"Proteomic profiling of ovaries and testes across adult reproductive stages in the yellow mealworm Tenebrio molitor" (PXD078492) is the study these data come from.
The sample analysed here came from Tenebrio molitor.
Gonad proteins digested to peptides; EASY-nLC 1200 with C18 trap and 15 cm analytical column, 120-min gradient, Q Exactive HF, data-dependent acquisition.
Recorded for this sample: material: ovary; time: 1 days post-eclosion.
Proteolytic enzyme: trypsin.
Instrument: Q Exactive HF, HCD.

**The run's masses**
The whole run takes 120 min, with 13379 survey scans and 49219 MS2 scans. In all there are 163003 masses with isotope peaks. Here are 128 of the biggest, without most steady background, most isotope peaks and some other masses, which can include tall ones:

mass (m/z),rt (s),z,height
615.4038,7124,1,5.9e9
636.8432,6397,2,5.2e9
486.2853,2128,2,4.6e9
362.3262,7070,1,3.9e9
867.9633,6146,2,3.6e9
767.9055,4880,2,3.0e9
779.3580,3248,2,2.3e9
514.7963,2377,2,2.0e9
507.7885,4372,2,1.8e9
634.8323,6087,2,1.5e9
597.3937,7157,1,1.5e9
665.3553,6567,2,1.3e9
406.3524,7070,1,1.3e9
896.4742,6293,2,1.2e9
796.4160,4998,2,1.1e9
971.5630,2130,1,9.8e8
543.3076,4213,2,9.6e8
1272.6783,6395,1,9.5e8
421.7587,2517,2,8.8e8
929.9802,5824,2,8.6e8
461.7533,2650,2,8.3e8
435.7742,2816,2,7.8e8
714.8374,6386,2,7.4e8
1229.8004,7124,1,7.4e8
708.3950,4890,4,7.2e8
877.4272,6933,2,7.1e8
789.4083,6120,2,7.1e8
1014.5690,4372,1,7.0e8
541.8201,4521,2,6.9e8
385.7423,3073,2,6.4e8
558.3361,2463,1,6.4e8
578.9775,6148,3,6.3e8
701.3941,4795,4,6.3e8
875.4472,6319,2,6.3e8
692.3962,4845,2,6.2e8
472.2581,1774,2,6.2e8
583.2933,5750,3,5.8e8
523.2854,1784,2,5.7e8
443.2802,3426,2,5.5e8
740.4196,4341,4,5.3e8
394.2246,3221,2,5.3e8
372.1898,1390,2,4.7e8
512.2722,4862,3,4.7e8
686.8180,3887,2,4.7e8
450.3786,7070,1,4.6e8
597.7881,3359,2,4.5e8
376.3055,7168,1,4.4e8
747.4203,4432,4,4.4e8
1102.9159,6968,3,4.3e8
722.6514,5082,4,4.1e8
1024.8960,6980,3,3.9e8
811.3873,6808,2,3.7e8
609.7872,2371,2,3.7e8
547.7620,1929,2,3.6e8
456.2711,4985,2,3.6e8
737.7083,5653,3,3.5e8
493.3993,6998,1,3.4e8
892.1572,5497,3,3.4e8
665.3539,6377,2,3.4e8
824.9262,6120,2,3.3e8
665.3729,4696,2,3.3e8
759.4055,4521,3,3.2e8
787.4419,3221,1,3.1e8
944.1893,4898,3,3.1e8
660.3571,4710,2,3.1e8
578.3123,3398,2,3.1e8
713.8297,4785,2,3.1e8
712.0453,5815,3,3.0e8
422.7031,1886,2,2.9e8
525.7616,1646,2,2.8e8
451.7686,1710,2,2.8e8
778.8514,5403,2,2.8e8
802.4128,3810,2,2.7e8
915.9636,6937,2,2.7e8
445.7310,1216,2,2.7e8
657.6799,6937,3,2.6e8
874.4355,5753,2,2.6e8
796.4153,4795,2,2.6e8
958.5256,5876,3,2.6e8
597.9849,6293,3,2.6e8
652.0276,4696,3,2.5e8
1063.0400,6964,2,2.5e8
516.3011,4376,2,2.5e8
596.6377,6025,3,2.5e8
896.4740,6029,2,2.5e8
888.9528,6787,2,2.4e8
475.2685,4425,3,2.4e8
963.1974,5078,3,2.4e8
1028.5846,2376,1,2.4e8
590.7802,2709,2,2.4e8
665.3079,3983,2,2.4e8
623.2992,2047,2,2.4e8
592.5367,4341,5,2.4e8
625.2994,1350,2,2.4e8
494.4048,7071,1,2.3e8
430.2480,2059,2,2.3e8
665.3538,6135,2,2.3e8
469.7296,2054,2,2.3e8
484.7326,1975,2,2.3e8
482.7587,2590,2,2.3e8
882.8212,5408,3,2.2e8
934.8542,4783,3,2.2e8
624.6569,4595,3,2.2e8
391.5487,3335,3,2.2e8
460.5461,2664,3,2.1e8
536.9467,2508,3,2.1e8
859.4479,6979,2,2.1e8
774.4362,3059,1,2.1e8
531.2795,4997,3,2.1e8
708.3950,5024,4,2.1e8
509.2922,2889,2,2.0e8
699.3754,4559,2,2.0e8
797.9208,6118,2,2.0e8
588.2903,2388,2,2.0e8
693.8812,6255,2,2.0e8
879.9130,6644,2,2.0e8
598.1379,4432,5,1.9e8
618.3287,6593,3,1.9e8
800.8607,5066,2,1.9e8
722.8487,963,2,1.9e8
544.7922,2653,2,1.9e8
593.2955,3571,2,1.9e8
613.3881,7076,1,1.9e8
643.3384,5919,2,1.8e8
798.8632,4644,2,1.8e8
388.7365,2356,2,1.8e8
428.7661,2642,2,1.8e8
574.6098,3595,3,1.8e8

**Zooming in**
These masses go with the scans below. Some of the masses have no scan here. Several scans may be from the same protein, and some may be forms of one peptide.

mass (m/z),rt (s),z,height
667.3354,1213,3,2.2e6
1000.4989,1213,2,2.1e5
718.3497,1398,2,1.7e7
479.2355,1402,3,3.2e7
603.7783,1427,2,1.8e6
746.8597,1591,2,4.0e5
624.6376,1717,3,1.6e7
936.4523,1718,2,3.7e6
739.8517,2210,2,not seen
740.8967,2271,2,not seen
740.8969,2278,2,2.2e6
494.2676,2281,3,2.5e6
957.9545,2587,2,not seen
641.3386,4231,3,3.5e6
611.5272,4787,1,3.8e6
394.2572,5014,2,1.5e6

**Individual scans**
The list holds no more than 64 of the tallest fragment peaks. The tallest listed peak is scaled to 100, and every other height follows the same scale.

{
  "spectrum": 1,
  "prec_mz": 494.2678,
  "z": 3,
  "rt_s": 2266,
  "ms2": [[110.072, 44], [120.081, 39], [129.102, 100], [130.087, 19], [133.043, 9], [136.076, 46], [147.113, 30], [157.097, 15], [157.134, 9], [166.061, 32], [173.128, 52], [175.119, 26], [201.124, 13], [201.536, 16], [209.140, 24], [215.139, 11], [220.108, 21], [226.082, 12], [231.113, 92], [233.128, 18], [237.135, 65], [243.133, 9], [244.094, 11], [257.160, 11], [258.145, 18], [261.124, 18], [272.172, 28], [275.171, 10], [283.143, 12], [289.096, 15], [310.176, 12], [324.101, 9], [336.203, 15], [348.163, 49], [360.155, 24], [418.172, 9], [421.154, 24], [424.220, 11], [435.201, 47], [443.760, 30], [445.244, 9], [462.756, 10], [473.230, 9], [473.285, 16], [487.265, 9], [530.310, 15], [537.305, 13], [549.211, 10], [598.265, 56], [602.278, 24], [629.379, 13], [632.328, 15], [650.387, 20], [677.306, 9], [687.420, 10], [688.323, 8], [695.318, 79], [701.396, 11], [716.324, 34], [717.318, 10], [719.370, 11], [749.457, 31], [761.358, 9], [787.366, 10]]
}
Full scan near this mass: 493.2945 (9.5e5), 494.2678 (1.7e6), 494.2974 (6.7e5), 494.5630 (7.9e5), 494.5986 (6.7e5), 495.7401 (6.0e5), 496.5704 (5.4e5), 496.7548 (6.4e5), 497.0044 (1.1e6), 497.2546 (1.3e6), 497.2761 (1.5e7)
What it could be:
- SLQEVGTHVQQVR 90%
Assigned peaks: y1 at 175.119, y4 at 530.310, y5 at 629.379, y8++ at 462.756, b2 at 201.124, y2-NH3 at 257.160, y11-NH3++ at 632.328, a2 at 173.128, immonium H at 110.072
Probable second peptide in the scan: VHVILNYK (2+), giving y1 at 147.113, b2 at 237.135, y2 at 310.176, b3 at 336.203, y3 at 424.220, y4 at 537.305, y5 at 650.387, y6 at 749.457

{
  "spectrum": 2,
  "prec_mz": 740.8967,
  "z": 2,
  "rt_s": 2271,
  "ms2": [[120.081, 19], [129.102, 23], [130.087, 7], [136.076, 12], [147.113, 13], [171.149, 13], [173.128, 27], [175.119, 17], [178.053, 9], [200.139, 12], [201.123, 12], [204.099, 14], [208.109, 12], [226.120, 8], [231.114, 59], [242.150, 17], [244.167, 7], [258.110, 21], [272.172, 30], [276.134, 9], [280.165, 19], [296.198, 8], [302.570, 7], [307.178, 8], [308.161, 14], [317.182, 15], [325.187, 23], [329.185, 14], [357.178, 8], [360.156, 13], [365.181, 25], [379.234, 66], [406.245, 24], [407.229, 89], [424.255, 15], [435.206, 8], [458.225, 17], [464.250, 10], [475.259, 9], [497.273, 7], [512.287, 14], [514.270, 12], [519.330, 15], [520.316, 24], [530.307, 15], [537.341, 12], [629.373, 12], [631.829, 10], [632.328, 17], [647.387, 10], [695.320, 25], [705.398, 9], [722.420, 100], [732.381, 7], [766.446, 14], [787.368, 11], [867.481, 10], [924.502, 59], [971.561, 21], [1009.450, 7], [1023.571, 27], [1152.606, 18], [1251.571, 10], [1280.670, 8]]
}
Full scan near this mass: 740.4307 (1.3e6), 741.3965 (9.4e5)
The same neutral mass as scan 1, in a different charge state and at about the same time. Recurring here: that scan's b2, y1, y4 and y5.
What it could be:
- SLQEVGTHVQQVR 99%
Assigned peaks: y1 at 175.119, y4 at 530.307, y5 at 629.373, y7 at 867.481, y8 at 924.502, y9 at 1023.571, y9++ at 512.287, y10 at 1152.606, y11 at 1280.670, b2 at 201.123, b3 at 329.185, b4 at 458.225, y11-H2O++ at 631.829, y11-NH3++ at 632.328, a2 at 173.128, prec-NH3++ at 732.381, int QEV at 357.178

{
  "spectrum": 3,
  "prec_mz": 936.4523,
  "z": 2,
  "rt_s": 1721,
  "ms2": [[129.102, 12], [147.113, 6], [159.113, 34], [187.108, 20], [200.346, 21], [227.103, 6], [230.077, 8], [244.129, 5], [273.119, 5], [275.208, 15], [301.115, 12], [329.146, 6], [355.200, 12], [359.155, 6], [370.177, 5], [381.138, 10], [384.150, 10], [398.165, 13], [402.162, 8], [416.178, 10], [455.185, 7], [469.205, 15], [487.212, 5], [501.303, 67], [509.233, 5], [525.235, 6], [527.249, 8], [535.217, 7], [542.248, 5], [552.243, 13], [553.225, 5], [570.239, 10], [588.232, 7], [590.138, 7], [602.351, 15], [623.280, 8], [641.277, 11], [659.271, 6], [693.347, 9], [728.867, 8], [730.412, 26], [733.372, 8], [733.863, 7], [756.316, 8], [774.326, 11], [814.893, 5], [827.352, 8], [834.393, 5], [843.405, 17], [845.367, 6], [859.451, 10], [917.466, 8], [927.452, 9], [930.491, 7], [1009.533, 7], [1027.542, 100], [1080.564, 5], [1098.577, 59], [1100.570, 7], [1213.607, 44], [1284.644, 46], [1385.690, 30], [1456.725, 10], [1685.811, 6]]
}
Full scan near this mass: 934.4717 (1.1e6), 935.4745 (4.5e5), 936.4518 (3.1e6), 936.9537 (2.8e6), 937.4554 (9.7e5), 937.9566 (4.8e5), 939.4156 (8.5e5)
What it could be:
- SVGGDATADAPAEGATPEKK 99%
Assigned peaks: y1 at 147.113, y2 at 275.208, y4 at 501.303, y5 at 602.351, y7 at 730.412, y8 at 859.451, y9 at 930.491, y10 at 1027.542, y11 at 1098.577, y12 at 1213.607, y13 at 1284.644, y14 at 1385.690, y14++ at 693.347, y15 at 1456.725, y15++ at 728.867, y17++ at 814.893, y18 at 1685.811, y18++ at 843.405, b2 at 187.108, b3 at 244.129, b5 at 416.178, b6 at 487.212, b9 at 774.326, b10 at 845.367, y1-H2O at 129.102, y10-H2O at 1009.533, y11-H2O at 1080.564, y18-H2O++ at 834.393, b5-H2O at 398.165, b6-H2O at 469.205, b9-H2O at 756.316, b10-H2O at 827.352, a2 at 159.113, prec-H2O++ at 927.452, int PE at 227.103, int GGD at 230.077, int GGDA at 301.115, int VGGD at 329.146, int PEK at 355.200, int DATA at 359.155, int PAEGAT at 527.249

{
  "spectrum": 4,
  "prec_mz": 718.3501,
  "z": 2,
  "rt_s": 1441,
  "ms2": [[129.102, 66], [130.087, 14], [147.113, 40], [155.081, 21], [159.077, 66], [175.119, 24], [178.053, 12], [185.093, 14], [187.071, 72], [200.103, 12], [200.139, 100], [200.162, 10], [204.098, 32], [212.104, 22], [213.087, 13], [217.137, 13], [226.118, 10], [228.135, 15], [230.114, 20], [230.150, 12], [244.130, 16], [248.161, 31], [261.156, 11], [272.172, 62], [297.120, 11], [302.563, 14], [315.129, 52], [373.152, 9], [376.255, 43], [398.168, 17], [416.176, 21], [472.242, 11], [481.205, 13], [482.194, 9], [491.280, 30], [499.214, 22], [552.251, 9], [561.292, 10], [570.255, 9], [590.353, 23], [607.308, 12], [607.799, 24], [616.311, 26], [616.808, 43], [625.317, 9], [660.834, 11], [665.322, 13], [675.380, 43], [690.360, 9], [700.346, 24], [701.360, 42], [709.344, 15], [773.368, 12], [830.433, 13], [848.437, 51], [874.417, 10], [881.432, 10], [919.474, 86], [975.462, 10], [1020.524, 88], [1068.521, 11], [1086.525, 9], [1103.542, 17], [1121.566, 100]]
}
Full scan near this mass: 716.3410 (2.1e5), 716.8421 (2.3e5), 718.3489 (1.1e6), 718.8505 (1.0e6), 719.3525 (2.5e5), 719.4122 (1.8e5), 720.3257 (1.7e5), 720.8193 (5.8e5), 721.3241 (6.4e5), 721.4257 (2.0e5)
What it could be:
- DAQTTAEEVDKTK 99%
Assigned peaks: y1 at 147.113, y2 at 248.161, y3 at 376.255, y4 at 491.280, y5 at 590.353, y7 at 848.437, y8 at 919.474, y9 at 1020.524, y10 at 1121.566, y10++ at 561.292, y11++ at 625.317, y12++ at 660.834, b2 at 187.071, b3 at 315.129, b4 at 416.176, y1-H2O at 129.102, y1-NH3 at 130.087, y2-H2O at 230.150, y7-H2O at 830.433, y10-H2O at 1103.542, y11-H2O++ at 616.311, y11-NH3++ at 616.808, b3-H2O at 297.120, b4-H2O at 398.168, b5-H2O at 499.214, b6-H2O at 570.255, a2 at 159.077, prec-H2O++ at 709.344, int AQ at 200.103, int QT-H2O at 212.104, int QT at 230.114, int DK at 244.130, int EVDK at 472.242

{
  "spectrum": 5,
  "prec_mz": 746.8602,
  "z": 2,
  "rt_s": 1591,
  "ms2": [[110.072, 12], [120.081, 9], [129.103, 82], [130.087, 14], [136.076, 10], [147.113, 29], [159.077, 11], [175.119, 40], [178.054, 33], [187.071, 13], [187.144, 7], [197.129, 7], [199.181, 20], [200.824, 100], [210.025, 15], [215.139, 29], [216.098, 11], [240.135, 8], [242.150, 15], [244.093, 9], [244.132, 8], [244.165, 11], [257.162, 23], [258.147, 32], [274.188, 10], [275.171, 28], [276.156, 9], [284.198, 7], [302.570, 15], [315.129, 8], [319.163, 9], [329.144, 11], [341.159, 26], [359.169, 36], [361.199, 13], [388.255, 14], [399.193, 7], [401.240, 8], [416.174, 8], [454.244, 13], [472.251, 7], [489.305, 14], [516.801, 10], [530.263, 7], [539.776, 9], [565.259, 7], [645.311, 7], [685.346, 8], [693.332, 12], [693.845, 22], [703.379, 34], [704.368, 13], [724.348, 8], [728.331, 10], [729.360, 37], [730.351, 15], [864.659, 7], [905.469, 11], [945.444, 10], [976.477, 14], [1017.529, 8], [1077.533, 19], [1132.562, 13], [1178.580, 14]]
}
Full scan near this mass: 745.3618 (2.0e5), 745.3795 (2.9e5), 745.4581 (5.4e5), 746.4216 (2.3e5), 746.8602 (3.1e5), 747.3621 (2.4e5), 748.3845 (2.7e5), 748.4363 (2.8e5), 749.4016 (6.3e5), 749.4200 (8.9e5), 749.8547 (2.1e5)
What it could be:
- DAQTTAE(+57.02)EVDKTK 15%
- DAQTTAEE(+57.02)VDKTK 10%
- DAQTTAEEVD(+57.02)KTK 10%
The peaks do not settle the modification site.
Assigned peaks, assuming the first: y1 at 147.113, y7 at 905.469, y8 at 976.477, y9 at 1077.533, y10 at 1178.580, b2 at 187.071, b3 at 315.129, b4 at 416.174, y1-H2O at 129.103, y1-NH3 at 130.087, y9-H2O++ at 530.263, y11-NH3++ at 645.311, a2 at 159.077

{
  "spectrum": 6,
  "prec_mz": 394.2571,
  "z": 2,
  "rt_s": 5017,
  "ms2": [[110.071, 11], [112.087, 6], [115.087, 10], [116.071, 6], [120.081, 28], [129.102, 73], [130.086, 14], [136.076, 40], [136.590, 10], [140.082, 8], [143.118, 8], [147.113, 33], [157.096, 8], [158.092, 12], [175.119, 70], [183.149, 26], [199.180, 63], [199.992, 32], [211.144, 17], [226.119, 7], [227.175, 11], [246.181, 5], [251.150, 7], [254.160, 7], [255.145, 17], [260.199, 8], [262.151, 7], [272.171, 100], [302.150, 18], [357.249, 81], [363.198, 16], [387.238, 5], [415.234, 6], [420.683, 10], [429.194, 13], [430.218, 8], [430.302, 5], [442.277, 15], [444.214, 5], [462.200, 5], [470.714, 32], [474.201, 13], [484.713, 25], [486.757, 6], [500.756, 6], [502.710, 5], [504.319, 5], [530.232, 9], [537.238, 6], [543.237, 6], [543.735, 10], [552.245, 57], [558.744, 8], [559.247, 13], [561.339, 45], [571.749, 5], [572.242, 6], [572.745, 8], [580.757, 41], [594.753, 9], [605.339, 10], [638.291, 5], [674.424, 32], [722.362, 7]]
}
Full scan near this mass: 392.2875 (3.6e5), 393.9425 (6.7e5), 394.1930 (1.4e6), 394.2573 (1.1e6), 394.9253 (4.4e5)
What it could be:
- LLGFPIK 99%
Assigned peaks: y1 at 147.113, y2 at 260.199, y3 at 357.249, y4 at 504.319, y5 at 561.339, y6 at 674.424, b2 at 227.175, y1-H2O at 129.102, y1-NH3 at 130.086, a2 at 199.180, int GFP at 302.150, int LGFP at 415.234, immonium F at 120.081

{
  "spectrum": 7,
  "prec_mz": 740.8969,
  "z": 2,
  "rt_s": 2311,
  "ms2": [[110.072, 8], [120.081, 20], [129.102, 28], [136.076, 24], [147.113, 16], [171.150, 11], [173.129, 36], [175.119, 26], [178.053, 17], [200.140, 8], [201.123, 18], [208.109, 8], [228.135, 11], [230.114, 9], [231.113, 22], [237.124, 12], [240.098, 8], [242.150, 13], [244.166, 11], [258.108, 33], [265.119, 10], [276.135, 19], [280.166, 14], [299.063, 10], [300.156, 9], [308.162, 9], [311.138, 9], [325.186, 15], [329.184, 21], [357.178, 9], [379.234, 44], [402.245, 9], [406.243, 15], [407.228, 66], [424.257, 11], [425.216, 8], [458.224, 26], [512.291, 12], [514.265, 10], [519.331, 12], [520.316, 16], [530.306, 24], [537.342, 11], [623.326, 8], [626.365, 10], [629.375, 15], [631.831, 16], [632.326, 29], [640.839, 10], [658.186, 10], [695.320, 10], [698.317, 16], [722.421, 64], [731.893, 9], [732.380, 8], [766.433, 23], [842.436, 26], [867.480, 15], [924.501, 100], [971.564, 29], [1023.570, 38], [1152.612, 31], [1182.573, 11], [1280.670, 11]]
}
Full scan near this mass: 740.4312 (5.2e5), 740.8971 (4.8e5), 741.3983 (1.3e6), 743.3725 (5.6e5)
Same precursor as scan 2. Shared peaks include scan 2's y4, y5, y7, y8, y9, y9++, y10 and y11.
What it could be:
- SLQEVGTHVQQVR 99%
Assigned peaks: y1 at 175.119, y3 at 402.245, y4 at 530.306, y5 at 629.375, y6 at 766.433, y7 at 867.480, y8 at 924.501, y9 at 1023.570, y9++ at 512.291, y10 at 1152.612, y11 at 1280.670, y11++ at 640.839, b2 at 201.123, b3 at 329.184, b4 at 458.224, y11-H2O++ at 631.831, y11-NH3++ at 632.326, a2 at 173.129, prec-H2O++ at 731.893, prec-NH3++ at 732.380, int QEV at 357.178, immonium H at 110.072

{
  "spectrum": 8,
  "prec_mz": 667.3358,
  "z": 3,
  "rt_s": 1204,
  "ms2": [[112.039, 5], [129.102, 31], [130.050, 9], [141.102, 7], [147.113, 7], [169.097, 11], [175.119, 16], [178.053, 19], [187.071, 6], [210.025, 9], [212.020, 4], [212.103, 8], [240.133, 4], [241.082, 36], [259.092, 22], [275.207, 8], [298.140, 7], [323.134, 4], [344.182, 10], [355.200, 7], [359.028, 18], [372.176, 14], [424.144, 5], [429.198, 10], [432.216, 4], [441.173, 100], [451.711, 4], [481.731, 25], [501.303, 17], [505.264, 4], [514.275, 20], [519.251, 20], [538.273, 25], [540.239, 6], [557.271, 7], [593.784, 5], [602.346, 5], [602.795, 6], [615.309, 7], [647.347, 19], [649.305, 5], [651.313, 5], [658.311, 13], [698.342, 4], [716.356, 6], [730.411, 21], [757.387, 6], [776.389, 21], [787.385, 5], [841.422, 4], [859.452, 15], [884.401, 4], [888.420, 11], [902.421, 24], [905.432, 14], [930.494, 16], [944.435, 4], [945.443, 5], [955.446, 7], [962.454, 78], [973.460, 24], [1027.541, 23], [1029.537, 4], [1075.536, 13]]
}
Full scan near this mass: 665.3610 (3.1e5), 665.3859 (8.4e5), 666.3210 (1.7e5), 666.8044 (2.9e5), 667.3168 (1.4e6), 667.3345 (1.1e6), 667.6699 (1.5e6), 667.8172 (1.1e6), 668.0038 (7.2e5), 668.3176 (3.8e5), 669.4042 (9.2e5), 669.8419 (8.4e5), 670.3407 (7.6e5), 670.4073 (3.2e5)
Against scan 3, the neutral mass is about 128.10 Da heavier. The peaks in common include scan 3's y1, y2, y4, y5, y7, y8, y9 and y10. Moved by the same mass: scan 3's b6 to 615.309 (b7 here), b9 to 902.421 (b10 here), b10 to 973.460 (b11 here).
What it could be:
- KSVGGDATADAPAEGATPEKK 99%
Assigned peaks: y1 at 147.113, y2 at 275.207, y4 at 501.303, y5 at 602.346, y7 at 730.411, y8 at 859.452, y9 at 930.494, y10 at 1027.541, y10++ at 514.275, b7 at 615.309, b8 at 716.356, b9 at 787.385, b10 at 902.421, b10++ at 451.711, b11 at 973.460, y1-H2O at 129.102, y10-H2O++ at 505.264, b4-NH3 at 355.200, b8-H2O at 698.342, b10-H2O at 884.401, b11-H2O at 955.446, int APA at 240.133, int PAE at 298.140

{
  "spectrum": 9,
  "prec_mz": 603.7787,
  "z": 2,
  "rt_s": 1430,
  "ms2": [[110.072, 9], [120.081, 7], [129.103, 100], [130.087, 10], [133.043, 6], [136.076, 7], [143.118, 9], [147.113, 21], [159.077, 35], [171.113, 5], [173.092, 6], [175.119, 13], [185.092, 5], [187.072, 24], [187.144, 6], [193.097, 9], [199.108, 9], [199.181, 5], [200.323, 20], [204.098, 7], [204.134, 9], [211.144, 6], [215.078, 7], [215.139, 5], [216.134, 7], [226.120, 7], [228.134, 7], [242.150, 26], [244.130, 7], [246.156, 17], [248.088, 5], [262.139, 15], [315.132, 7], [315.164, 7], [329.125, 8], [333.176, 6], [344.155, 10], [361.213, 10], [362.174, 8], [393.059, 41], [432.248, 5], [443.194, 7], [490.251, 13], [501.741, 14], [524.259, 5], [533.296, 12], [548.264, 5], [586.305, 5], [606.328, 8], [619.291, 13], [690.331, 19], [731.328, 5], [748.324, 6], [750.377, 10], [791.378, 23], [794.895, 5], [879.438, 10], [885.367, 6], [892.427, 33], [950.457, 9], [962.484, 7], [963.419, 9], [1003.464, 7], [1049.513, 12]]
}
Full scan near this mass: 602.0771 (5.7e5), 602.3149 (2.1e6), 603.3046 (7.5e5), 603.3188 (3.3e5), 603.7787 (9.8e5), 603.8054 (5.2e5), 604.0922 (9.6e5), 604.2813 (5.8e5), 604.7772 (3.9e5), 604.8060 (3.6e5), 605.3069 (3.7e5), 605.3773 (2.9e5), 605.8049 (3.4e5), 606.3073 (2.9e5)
Relative to scan 4, this peptide measures about 229.14 Da lighter. The peaks in common include scan 4's b2, b3 and y1. Moved by the same mass: scan 4's y4 to 262.139 (y2 here), y7 to 619.291 (y5 here), y8 to 690.331 (y6 here), y9 to 791.378 (y7 here), y10 to 892.427 (y8 here).
What it could be:
- DAQTTAEEVDK 99%
Assigned peaks: y1 at 147.113, y2 at 262.139, y4 at 490.251, y5 at 619.291, y6 at 690.331, y7 at 791.378, y8 at 892.427, b2 at 187.072, b3 at 315.132, y1-H2O at 129.103, y1-NH3 at 130.087, y2-H2O at 244.130, y9-NH3 at 1003.464, y9-H2O++ at 501.741, a2 at 159.077

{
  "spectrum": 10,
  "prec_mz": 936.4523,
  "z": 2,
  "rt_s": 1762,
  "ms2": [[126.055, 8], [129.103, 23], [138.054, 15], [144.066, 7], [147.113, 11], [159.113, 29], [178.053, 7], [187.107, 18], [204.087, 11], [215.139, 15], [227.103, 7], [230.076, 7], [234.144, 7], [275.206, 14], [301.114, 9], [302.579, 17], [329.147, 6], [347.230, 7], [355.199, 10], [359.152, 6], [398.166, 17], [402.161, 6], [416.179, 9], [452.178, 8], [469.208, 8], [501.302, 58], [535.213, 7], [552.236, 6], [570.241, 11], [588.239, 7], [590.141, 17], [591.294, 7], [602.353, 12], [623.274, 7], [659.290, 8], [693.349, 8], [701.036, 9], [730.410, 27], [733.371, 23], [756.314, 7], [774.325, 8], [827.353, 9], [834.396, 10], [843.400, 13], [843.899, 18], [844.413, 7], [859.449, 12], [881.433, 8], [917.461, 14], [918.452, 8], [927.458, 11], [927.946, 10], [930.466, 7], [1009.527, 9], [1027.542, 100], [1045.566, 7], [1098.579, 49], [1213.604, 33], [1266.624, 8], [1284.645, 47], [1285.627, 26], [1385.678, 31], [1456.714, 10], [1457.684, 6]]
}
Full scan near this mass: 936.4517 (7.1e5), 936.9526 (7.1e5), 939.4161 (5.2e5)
Same precursor as scan 3. The peaks in common include that scan's y10, y11, y12, y13, y14, y14++, y15 and y18++.
What it could be:
- SVGGDATADAPAEGATPEKK 99%
Assigned peaks: y1 at 147.113, y2 at 275.206, y4 at 501.302, y5 at 602.353, y7 at 730.410, y8 at 859.449, y10 at 1027.542, y11 at 1098.579, y12 at 1213.604, y13 at 1284.645, y14 at 1385.678, y14++ at 693.349, y15 at 1456.714, y18++ at 843.400, b2 at 187.107, b5 at 416.179, b8 at 659.290, b9 at 774.325, y1-H2O at 129.103, y10-H2O at 1009.527, y13-H2O at 1266.624, y18-H2O++ at 834.396, b5-H2O at 398.166, b6-H2O at 469.208, b7-H2O at 570.241, b9-H2O at 756.314, b10-H2O at 827.353, a2 at 159.113, prec-H2O++ at 927.458, prec-NH3++ at 927.946, int PE at 227.103, int GGD at 230.076, int GGDA at 301.114, int VGGD at 329.147, int PEK at 355.199, y18++ isotope at 843.899

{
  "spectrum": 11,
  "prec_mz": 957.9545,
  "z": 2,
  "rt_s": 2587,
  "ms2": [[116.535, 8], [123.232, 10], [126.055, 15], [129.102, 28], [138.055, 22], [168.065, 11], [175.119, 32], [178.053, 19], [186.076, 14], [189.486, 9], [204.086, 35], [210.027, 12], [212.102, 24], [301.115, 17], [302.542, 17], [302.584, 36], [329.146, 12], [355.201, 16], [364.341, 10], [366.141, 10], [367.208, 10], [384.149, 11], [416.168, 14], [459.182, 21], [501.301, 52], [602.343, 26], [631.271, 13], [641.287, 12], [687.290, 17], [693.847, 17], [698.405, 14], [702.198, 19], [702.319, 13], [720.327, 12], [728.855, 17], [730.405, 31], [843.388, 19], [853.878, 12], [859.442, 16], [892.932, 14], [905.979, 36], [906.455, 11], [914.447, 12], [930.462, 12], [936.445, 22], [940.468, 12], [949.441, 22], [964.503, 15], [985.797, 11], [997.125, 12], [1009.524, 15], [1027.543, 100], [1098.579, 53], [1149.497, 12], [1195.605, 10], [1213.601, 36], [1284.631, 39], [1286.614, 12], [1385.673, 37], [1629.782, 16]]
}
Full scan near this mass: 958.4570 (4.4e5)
Compared with scan 3, the neutral mass is about 43.00 Da heavier. Recurring here: scan 3's y8, y10, y11, y12, y13, y14, y15++ and y18++. Moved by the same mass: scan 3's b5 to 459.182.
What it could be:
- (+43.01)-SVGGDATADAPAEGATPEKK 85%
Assigned peaks: y4 at 501.301, y5 at 602.343, y7 at 730.405, y8 at 859.442, y10 at 1027.543, y11 at 1098.579, y12 at 1213.601, y13 at 1284.631, y14 at 1385.673, y15++ at 728.855, y18++ at 843.388, y19++ at 892.932, b5 at 459.182, b7 at 631.271, b8 at 702.319, y1-H2O at 129.102, y10-H2O at 1009.524, y12-H2O at 1195.605, b2-H2O at 212.102, prec-NH3++ at 949.441, int GGDA at 301.115, int VGGD at 329.146

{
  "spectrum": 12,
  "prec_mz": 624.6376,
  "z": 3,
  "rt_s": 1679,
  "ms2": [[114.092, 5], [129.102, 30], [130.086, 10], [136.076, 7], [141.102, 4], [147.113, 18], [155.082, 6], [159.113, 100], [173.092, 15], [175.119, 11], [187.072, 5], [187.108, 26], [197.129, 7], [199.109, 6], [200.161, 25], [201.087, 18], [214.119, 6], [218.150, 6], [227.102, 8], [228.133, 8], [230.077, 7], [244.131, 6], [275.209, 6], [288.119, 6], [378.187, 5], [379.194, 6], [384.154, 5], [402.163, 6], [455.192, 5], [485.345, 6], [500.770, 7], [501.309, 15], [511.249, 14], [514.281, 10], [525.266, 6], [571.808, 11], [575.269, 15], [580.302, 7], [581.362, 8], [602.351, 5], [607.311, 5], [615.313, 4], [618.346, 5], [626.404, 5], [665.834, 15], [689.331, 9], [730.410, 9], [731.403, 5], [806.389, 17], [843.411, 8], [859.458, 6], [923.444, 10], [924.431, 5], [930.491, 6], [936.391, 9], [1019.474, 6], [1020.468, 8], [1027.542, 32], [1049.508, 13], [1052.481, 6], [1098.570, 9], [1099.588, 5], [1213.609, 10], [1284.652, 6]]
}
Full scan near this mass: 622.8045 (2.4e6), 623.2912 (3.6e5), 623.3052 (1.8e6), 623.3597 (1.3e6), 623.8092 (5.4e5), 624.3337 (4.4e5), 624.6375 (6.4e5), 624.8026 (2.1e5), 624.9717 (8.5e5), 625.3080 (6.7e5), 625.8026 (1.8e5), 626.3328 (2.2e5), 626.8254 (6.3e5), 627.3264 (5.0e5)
Same neutral mass as scan 3, in a different charge state. Shared peaks include that scan's y7, y8, y9, y10, y11, y12, y13 and y18++.
What it could be:
- SVGGDATADAPAEGATPEKK 99%
Assigned peaks: y1 at 147.113, y2 at 275.209, y4 at 501.309, y5 at 602.351, y7 at 730.410, y8 at 859.458, y9 at 930.491, y10 at 1027.542, y10++ at 514.281, y11 at 1098.570, y12 at 1213.609, y12++ at 607.311, y13 at 1284.652, y18++ at 843.411, b2 at 187.108, b3 at 244.131, y1-H2O at 129.102, y1-NH3 at 130.086, y17-NH3++ at 806.389, a2 at 159.113, int AT-H2O at 155.082, int AT at 173.092, int DA at 187.072, int TP at 199.109, int AE at 201.087, int VGG at 214.119, int PE at 227.102, int GGD at 230.077, int DAT at 288.119

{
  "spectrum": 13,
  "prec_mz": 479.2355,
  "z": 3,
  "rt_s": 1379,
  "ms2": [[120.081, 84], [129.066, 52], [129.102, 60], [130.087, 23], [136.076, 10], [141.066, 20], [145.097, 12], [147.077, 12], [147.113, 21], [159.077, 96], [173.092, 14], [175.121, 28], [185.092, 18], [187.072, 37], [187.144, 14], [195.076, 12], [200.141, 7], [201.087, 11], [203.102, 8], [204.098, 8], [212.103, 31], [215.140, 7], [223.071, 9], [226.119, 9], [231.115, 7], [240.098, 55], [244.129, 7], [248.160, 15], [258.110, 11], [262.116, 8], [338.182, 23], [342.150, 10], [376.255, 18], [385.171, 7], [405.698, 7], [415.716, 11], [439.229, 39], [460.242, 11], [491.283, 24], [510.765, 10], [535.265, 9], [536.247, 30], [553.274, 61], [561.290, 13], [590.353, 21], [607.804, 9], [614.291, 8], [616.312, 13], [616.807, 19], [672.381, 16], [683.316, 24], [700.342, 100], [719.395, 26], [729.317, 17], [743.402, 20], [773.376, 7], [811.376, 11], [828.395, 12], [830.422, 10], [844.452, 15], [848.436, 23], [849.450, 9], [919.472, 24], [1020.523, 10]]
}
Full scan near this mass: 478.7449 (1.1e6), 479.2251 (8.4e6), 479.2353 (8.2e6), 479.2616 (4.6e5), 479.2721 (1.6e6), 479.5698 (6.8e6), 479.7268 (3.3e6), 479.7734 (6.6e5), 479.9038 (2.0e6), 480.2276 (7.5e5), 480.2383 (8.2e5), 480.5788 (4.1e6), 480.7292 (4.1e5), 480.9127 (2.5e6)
The same neutral mass as scan 4, at another charge. The peaks in common include that scan's y2, y3, y4, y5, y7, y8, y9 and y10++.
What it could be:
- DAQTTAEEVDKTK 99%
Assigned peaks: y1 at 147.113, y2 at 248.160, y3 at 376.255, y4 at 491.283, y5 at 590.353, y6 at 719.395, y7 at 848.436, y8 at 919.472, y8++ at 460.242, y9 at 1020.523, y9++ at 510.765, y10++ at 561.290, b2 at 187.072, y1-H2O at 129.102, y1-NH3 at 130.087, y7-H2O at 830.422, y7-H2O++ at 415.716, y11-H2O++ at 616.312, y11-NH3++ at 616.807, a2 at 159.077

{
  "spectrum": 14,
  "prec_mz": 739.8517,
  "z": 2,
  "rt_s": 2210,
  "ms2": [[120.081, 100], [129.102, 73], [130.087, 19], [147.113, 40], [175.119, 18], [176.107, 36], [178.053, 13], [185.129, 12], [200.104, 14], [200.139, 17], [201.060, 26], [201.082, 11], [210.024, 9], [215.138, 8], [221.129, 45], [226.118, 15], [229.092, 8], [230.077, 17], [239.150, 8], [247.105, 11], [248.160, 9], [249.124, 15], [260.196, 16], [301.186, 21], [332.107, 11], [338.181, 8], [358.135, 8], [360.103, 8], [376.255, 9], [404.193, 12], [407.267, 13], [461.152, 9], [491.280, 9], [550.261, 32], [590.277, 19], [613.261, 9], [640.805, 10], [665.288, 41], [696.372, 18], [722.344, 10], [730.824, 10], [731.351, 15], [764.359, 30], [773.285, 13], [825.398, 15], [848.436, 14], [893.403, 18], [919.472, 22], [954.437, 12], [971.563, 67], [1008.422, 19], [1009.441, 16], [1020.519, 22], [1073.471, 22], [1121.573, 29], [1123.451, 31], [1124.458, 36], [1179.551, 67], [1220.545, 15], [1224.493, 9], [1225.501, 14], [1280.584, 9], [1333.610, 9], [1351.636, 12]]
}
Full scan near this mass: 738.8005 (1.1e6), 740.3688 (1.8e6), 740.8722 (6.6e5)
Relative to scan 4, this peptide measures about 43.00 Da heavier. Shared peaks include scan 4's y1, y2, y3, y4, y7, y8, y9 and y10. Moved by the same mass: scan 4's b2 to 230.077, b3 to 358.135.
What it could be:
- (+43.01)-DAQTTAEEVDKTK 50%
Assigned peaks: y1 at 147.113, y2 at 248.160, y3 at 376.255, y4 at 491.280, y7 at 848.436, y8 at 919.472, y9 at 1020.519, y10 at 1121.573, b2 at 230.077, b3 at 358.135, y1-H2O at 129.102, y1-NH3 at 130.087, b6-H2O at 613.261

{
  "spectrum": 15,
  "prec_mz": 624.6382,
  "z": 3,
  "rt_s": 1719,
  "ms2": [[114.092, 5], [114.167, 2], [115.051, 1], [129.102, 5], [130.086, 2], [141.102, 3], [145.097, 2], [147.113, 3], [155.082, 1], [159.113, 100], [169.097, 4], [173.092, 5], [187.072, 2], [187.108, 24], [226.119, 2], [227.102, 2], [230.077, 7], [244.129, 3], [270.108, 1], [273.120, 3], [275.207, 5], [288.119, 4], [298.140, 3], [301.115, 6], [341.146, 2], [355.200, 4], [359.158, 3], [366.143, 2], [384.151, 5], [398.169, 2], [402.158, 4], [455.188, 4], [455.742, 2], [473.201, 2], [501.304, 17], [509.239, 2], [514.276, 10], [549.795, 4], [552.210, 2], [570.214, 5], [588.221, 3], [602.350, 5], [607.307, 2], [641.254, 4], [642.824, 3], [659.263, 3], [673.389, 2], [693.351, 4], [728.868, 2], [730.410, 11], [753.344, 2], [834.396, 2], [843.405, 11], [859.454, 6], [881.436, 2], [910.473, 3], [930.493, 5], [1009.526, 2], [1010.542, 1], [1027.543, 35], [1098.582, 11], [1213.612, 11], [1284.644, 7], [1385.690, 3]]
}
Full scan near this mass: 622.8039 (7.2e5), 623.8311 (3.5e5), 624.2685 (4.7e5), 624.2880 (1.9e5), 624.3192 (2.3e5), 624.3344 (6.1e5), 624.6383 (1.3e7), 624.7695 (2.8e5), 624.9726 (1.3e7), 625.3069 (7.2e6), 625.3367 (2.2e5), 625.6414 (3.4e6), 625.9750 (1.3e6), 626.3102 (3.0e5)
The same precursor as scan 12. The peaks in common include scan 12's y9, y10, y10++, y11, y12, y12++, y13 and y18++.
What it could be:
- SVGGDATADAPAEGATPEKK 98%
Assigned peaks: y1 at 147.113, y2 at 275.207, y4 at 501.304, y5 at 602.350, y6 at 673.389, y7 at 730.410, y8 at 859.454, y9 at 930.493, y10 at 1027.543, y10++ at 514.276, y11 at 1098.582, y11++ at 549.795, y12 at 1213.612, y12++ at 607.307, y13 at 1284.644, y13++ at 642.824, y14 at 1385.690, y14++ at 693.351, y15++ at 728.868, y18++ at 843.405, b2 at 187.108, b3 at 244.129, y1-H2O at 129.102, y1-NH3 at 130.086, y10-H2O at 1009.526, y18-H2O++ at 834.396, b2-H2O at 169.097, b3-H2O at 226.119, b5-H2O at 398.169, a2 at 159.113, int GG at 115.051, int AT-CO at 145.097, int AT-H2O at 155.082, int AT at 173.092, int DA at 187.072, int PE at 227.102, int GGD at 230.077, int DAT-H2O at 270.108, int DAT at 288.119, int PAE at 298.140, int GGDA at 301.115, int PEK at 355.200, int DATA at 359.158

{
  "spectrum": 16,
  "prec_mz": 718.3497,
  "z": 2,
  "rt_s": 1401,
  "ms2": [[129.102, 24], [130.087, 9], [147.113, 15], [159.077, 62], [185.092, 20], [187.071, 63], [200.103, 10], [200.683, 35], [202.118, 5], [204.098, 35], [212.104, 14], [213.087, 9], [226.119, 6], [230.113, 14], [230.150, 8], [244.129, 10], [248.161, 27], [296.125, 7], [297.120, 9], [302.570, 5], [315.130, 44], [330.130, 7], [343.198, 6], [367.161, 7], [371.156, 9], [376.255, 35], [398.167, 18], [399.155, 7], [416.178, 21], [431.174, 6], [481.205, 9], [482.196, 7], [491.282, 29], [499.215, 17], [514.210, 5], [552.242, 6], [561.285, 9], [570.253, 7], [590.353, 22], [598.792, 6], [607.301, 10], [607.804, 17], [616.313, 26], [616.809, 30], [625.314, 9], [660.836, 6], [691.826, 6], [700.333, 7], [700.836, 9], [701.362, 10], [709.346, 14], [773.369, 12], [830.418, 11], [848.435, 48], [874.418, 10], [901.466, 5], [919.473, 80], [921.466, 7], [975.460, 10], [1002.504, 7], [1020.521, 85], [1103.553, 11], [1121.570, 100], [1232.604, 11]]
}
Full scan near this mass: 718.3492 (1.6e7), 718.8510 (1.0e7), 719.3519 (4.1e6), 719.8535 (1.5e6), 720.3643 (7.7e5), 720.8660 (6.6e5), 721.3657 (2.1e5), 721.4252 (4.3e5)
Same neutral mass as scan 13, at another charge and at about the same time. Shared peaks include scan 13's y2, y3, y4, y5, y7, y8, y9 and y10++.
What it could be:
- DAQTTAEEVDKTK 99%
Assigned peaks: y1 at 147.113, y2 at 248.161, y3 at 376.255, y4 at 491.282, y5 at 590.353, y7 at 848.435, y8 at 919.473, y9 at 1020.521, y10 at 1121.570, y10++ at 561.285, y11++ at 625.314, y12++ at 660.836, b2 at 187.071, b3 at 315.130, b4 at 416.178, y1-H2O at 129.102, y1-NH3 at 130.087, y2-H2O at 230.150, y7-H2O at 830.418, y8-H2O at 901.466, y9-H2O at 1002.504, y10-H2O at 1103.553, y11-NH3 at 1232.604, y11-H2O++ at 616.313, y11-NH3++ at 616.809, b3-H2O at 297.120, b4-H2O at 398.167, b4-NH3 at 399.155, b5-H2O at 499.215, b6-H2O at 570.253, a2 at 159.077, prec-H2O++ at 709.346, int AQ at 200.103, int QT-CO at 202.118, int QT-H2O at 212.104, int QT at 230.113, int DK at 244.129, int AEE at 330.130, int VDK at 343.198, int TAEE at 431.174

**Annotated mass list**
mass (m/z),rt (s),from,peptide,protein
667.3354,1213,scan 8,KSVGGDATADAPAEGATPEKK,Peptidase A1 domain-containing protein (A0A8J6HC79)
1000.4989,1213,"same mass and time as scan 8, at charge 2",KSVGGDATADAPAEGATPEKK,Peptidase A1 domain-containing protein (A0A8J6HC79)
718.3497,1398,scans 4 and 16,DAQTTAEEVDKTK,Peptidase A1 domain-containing protein (A0A8J6HC79)
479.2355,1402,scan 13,DAQTTAEEVDKTK,Peptidase A1 domain-containing protein (A0A8J6HC79)
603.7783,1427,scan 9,DAQTTAEEVDK,Peptidase A1 domain-containing protein (A0A8J6HC79)
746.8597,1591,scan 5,DAQTTAE(+57.02)EVDKTK (only a guess),"Peptidase A1 domain-containing protein (A0A8J6HC79), if the peptide is right"
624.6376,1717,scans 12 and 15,SVGGDATADAPAEGATPEKK,Peptidase A1 domain-containing protein (A0A8J6HC79)
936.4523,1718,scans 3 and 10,SVGGDATADAPAEGATPEKK,Peptidase A1 domain-containing protein (A0A8J6HC79)
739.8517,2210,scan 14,(+43.01)-DAQTTAEEVDKTK (uncertain),"Peptidase A1 domain-containing protein (A0A8J6HC79), if the peptide is right"
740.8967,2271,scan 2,SLQEVGTHVQQVR,Peptidase A1 domain-containing protein (A0A8J6HC79)
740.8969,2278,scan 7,SLQEVGTHVQQVR,Peptidase A1 domain-containing protein (A0A8J6HC79)
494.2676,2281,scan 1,SLQEVGTHVQQVR,Peptidase A1 domain-containing protein (A0A8J6HC79)
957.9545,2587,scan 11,(+43.01)-SVGGDATADAPAEGATPEKK,Peptidase A1 domain-containing protein (A0A8J6HC79)
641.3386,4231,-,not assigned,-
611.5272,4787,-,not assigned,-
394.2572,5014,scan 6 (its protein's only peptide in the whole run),LLGFPIK,Clustered mitochondria protein homolog (A0A8J6LG08) (rests on one peptide)

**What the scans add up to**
- Scans 1, 2, 3, 4, 7, 8, 9, 10, 11, 12, 13, 15 and 16: 5 peptides of Peptidase A1 domain-containing protein (GEV33_011095, A0A8J6HC79). These scans cover residues 49-61, 134-154 and 187-199 of its 537 residues. Scans 5 and 14 may belong here too.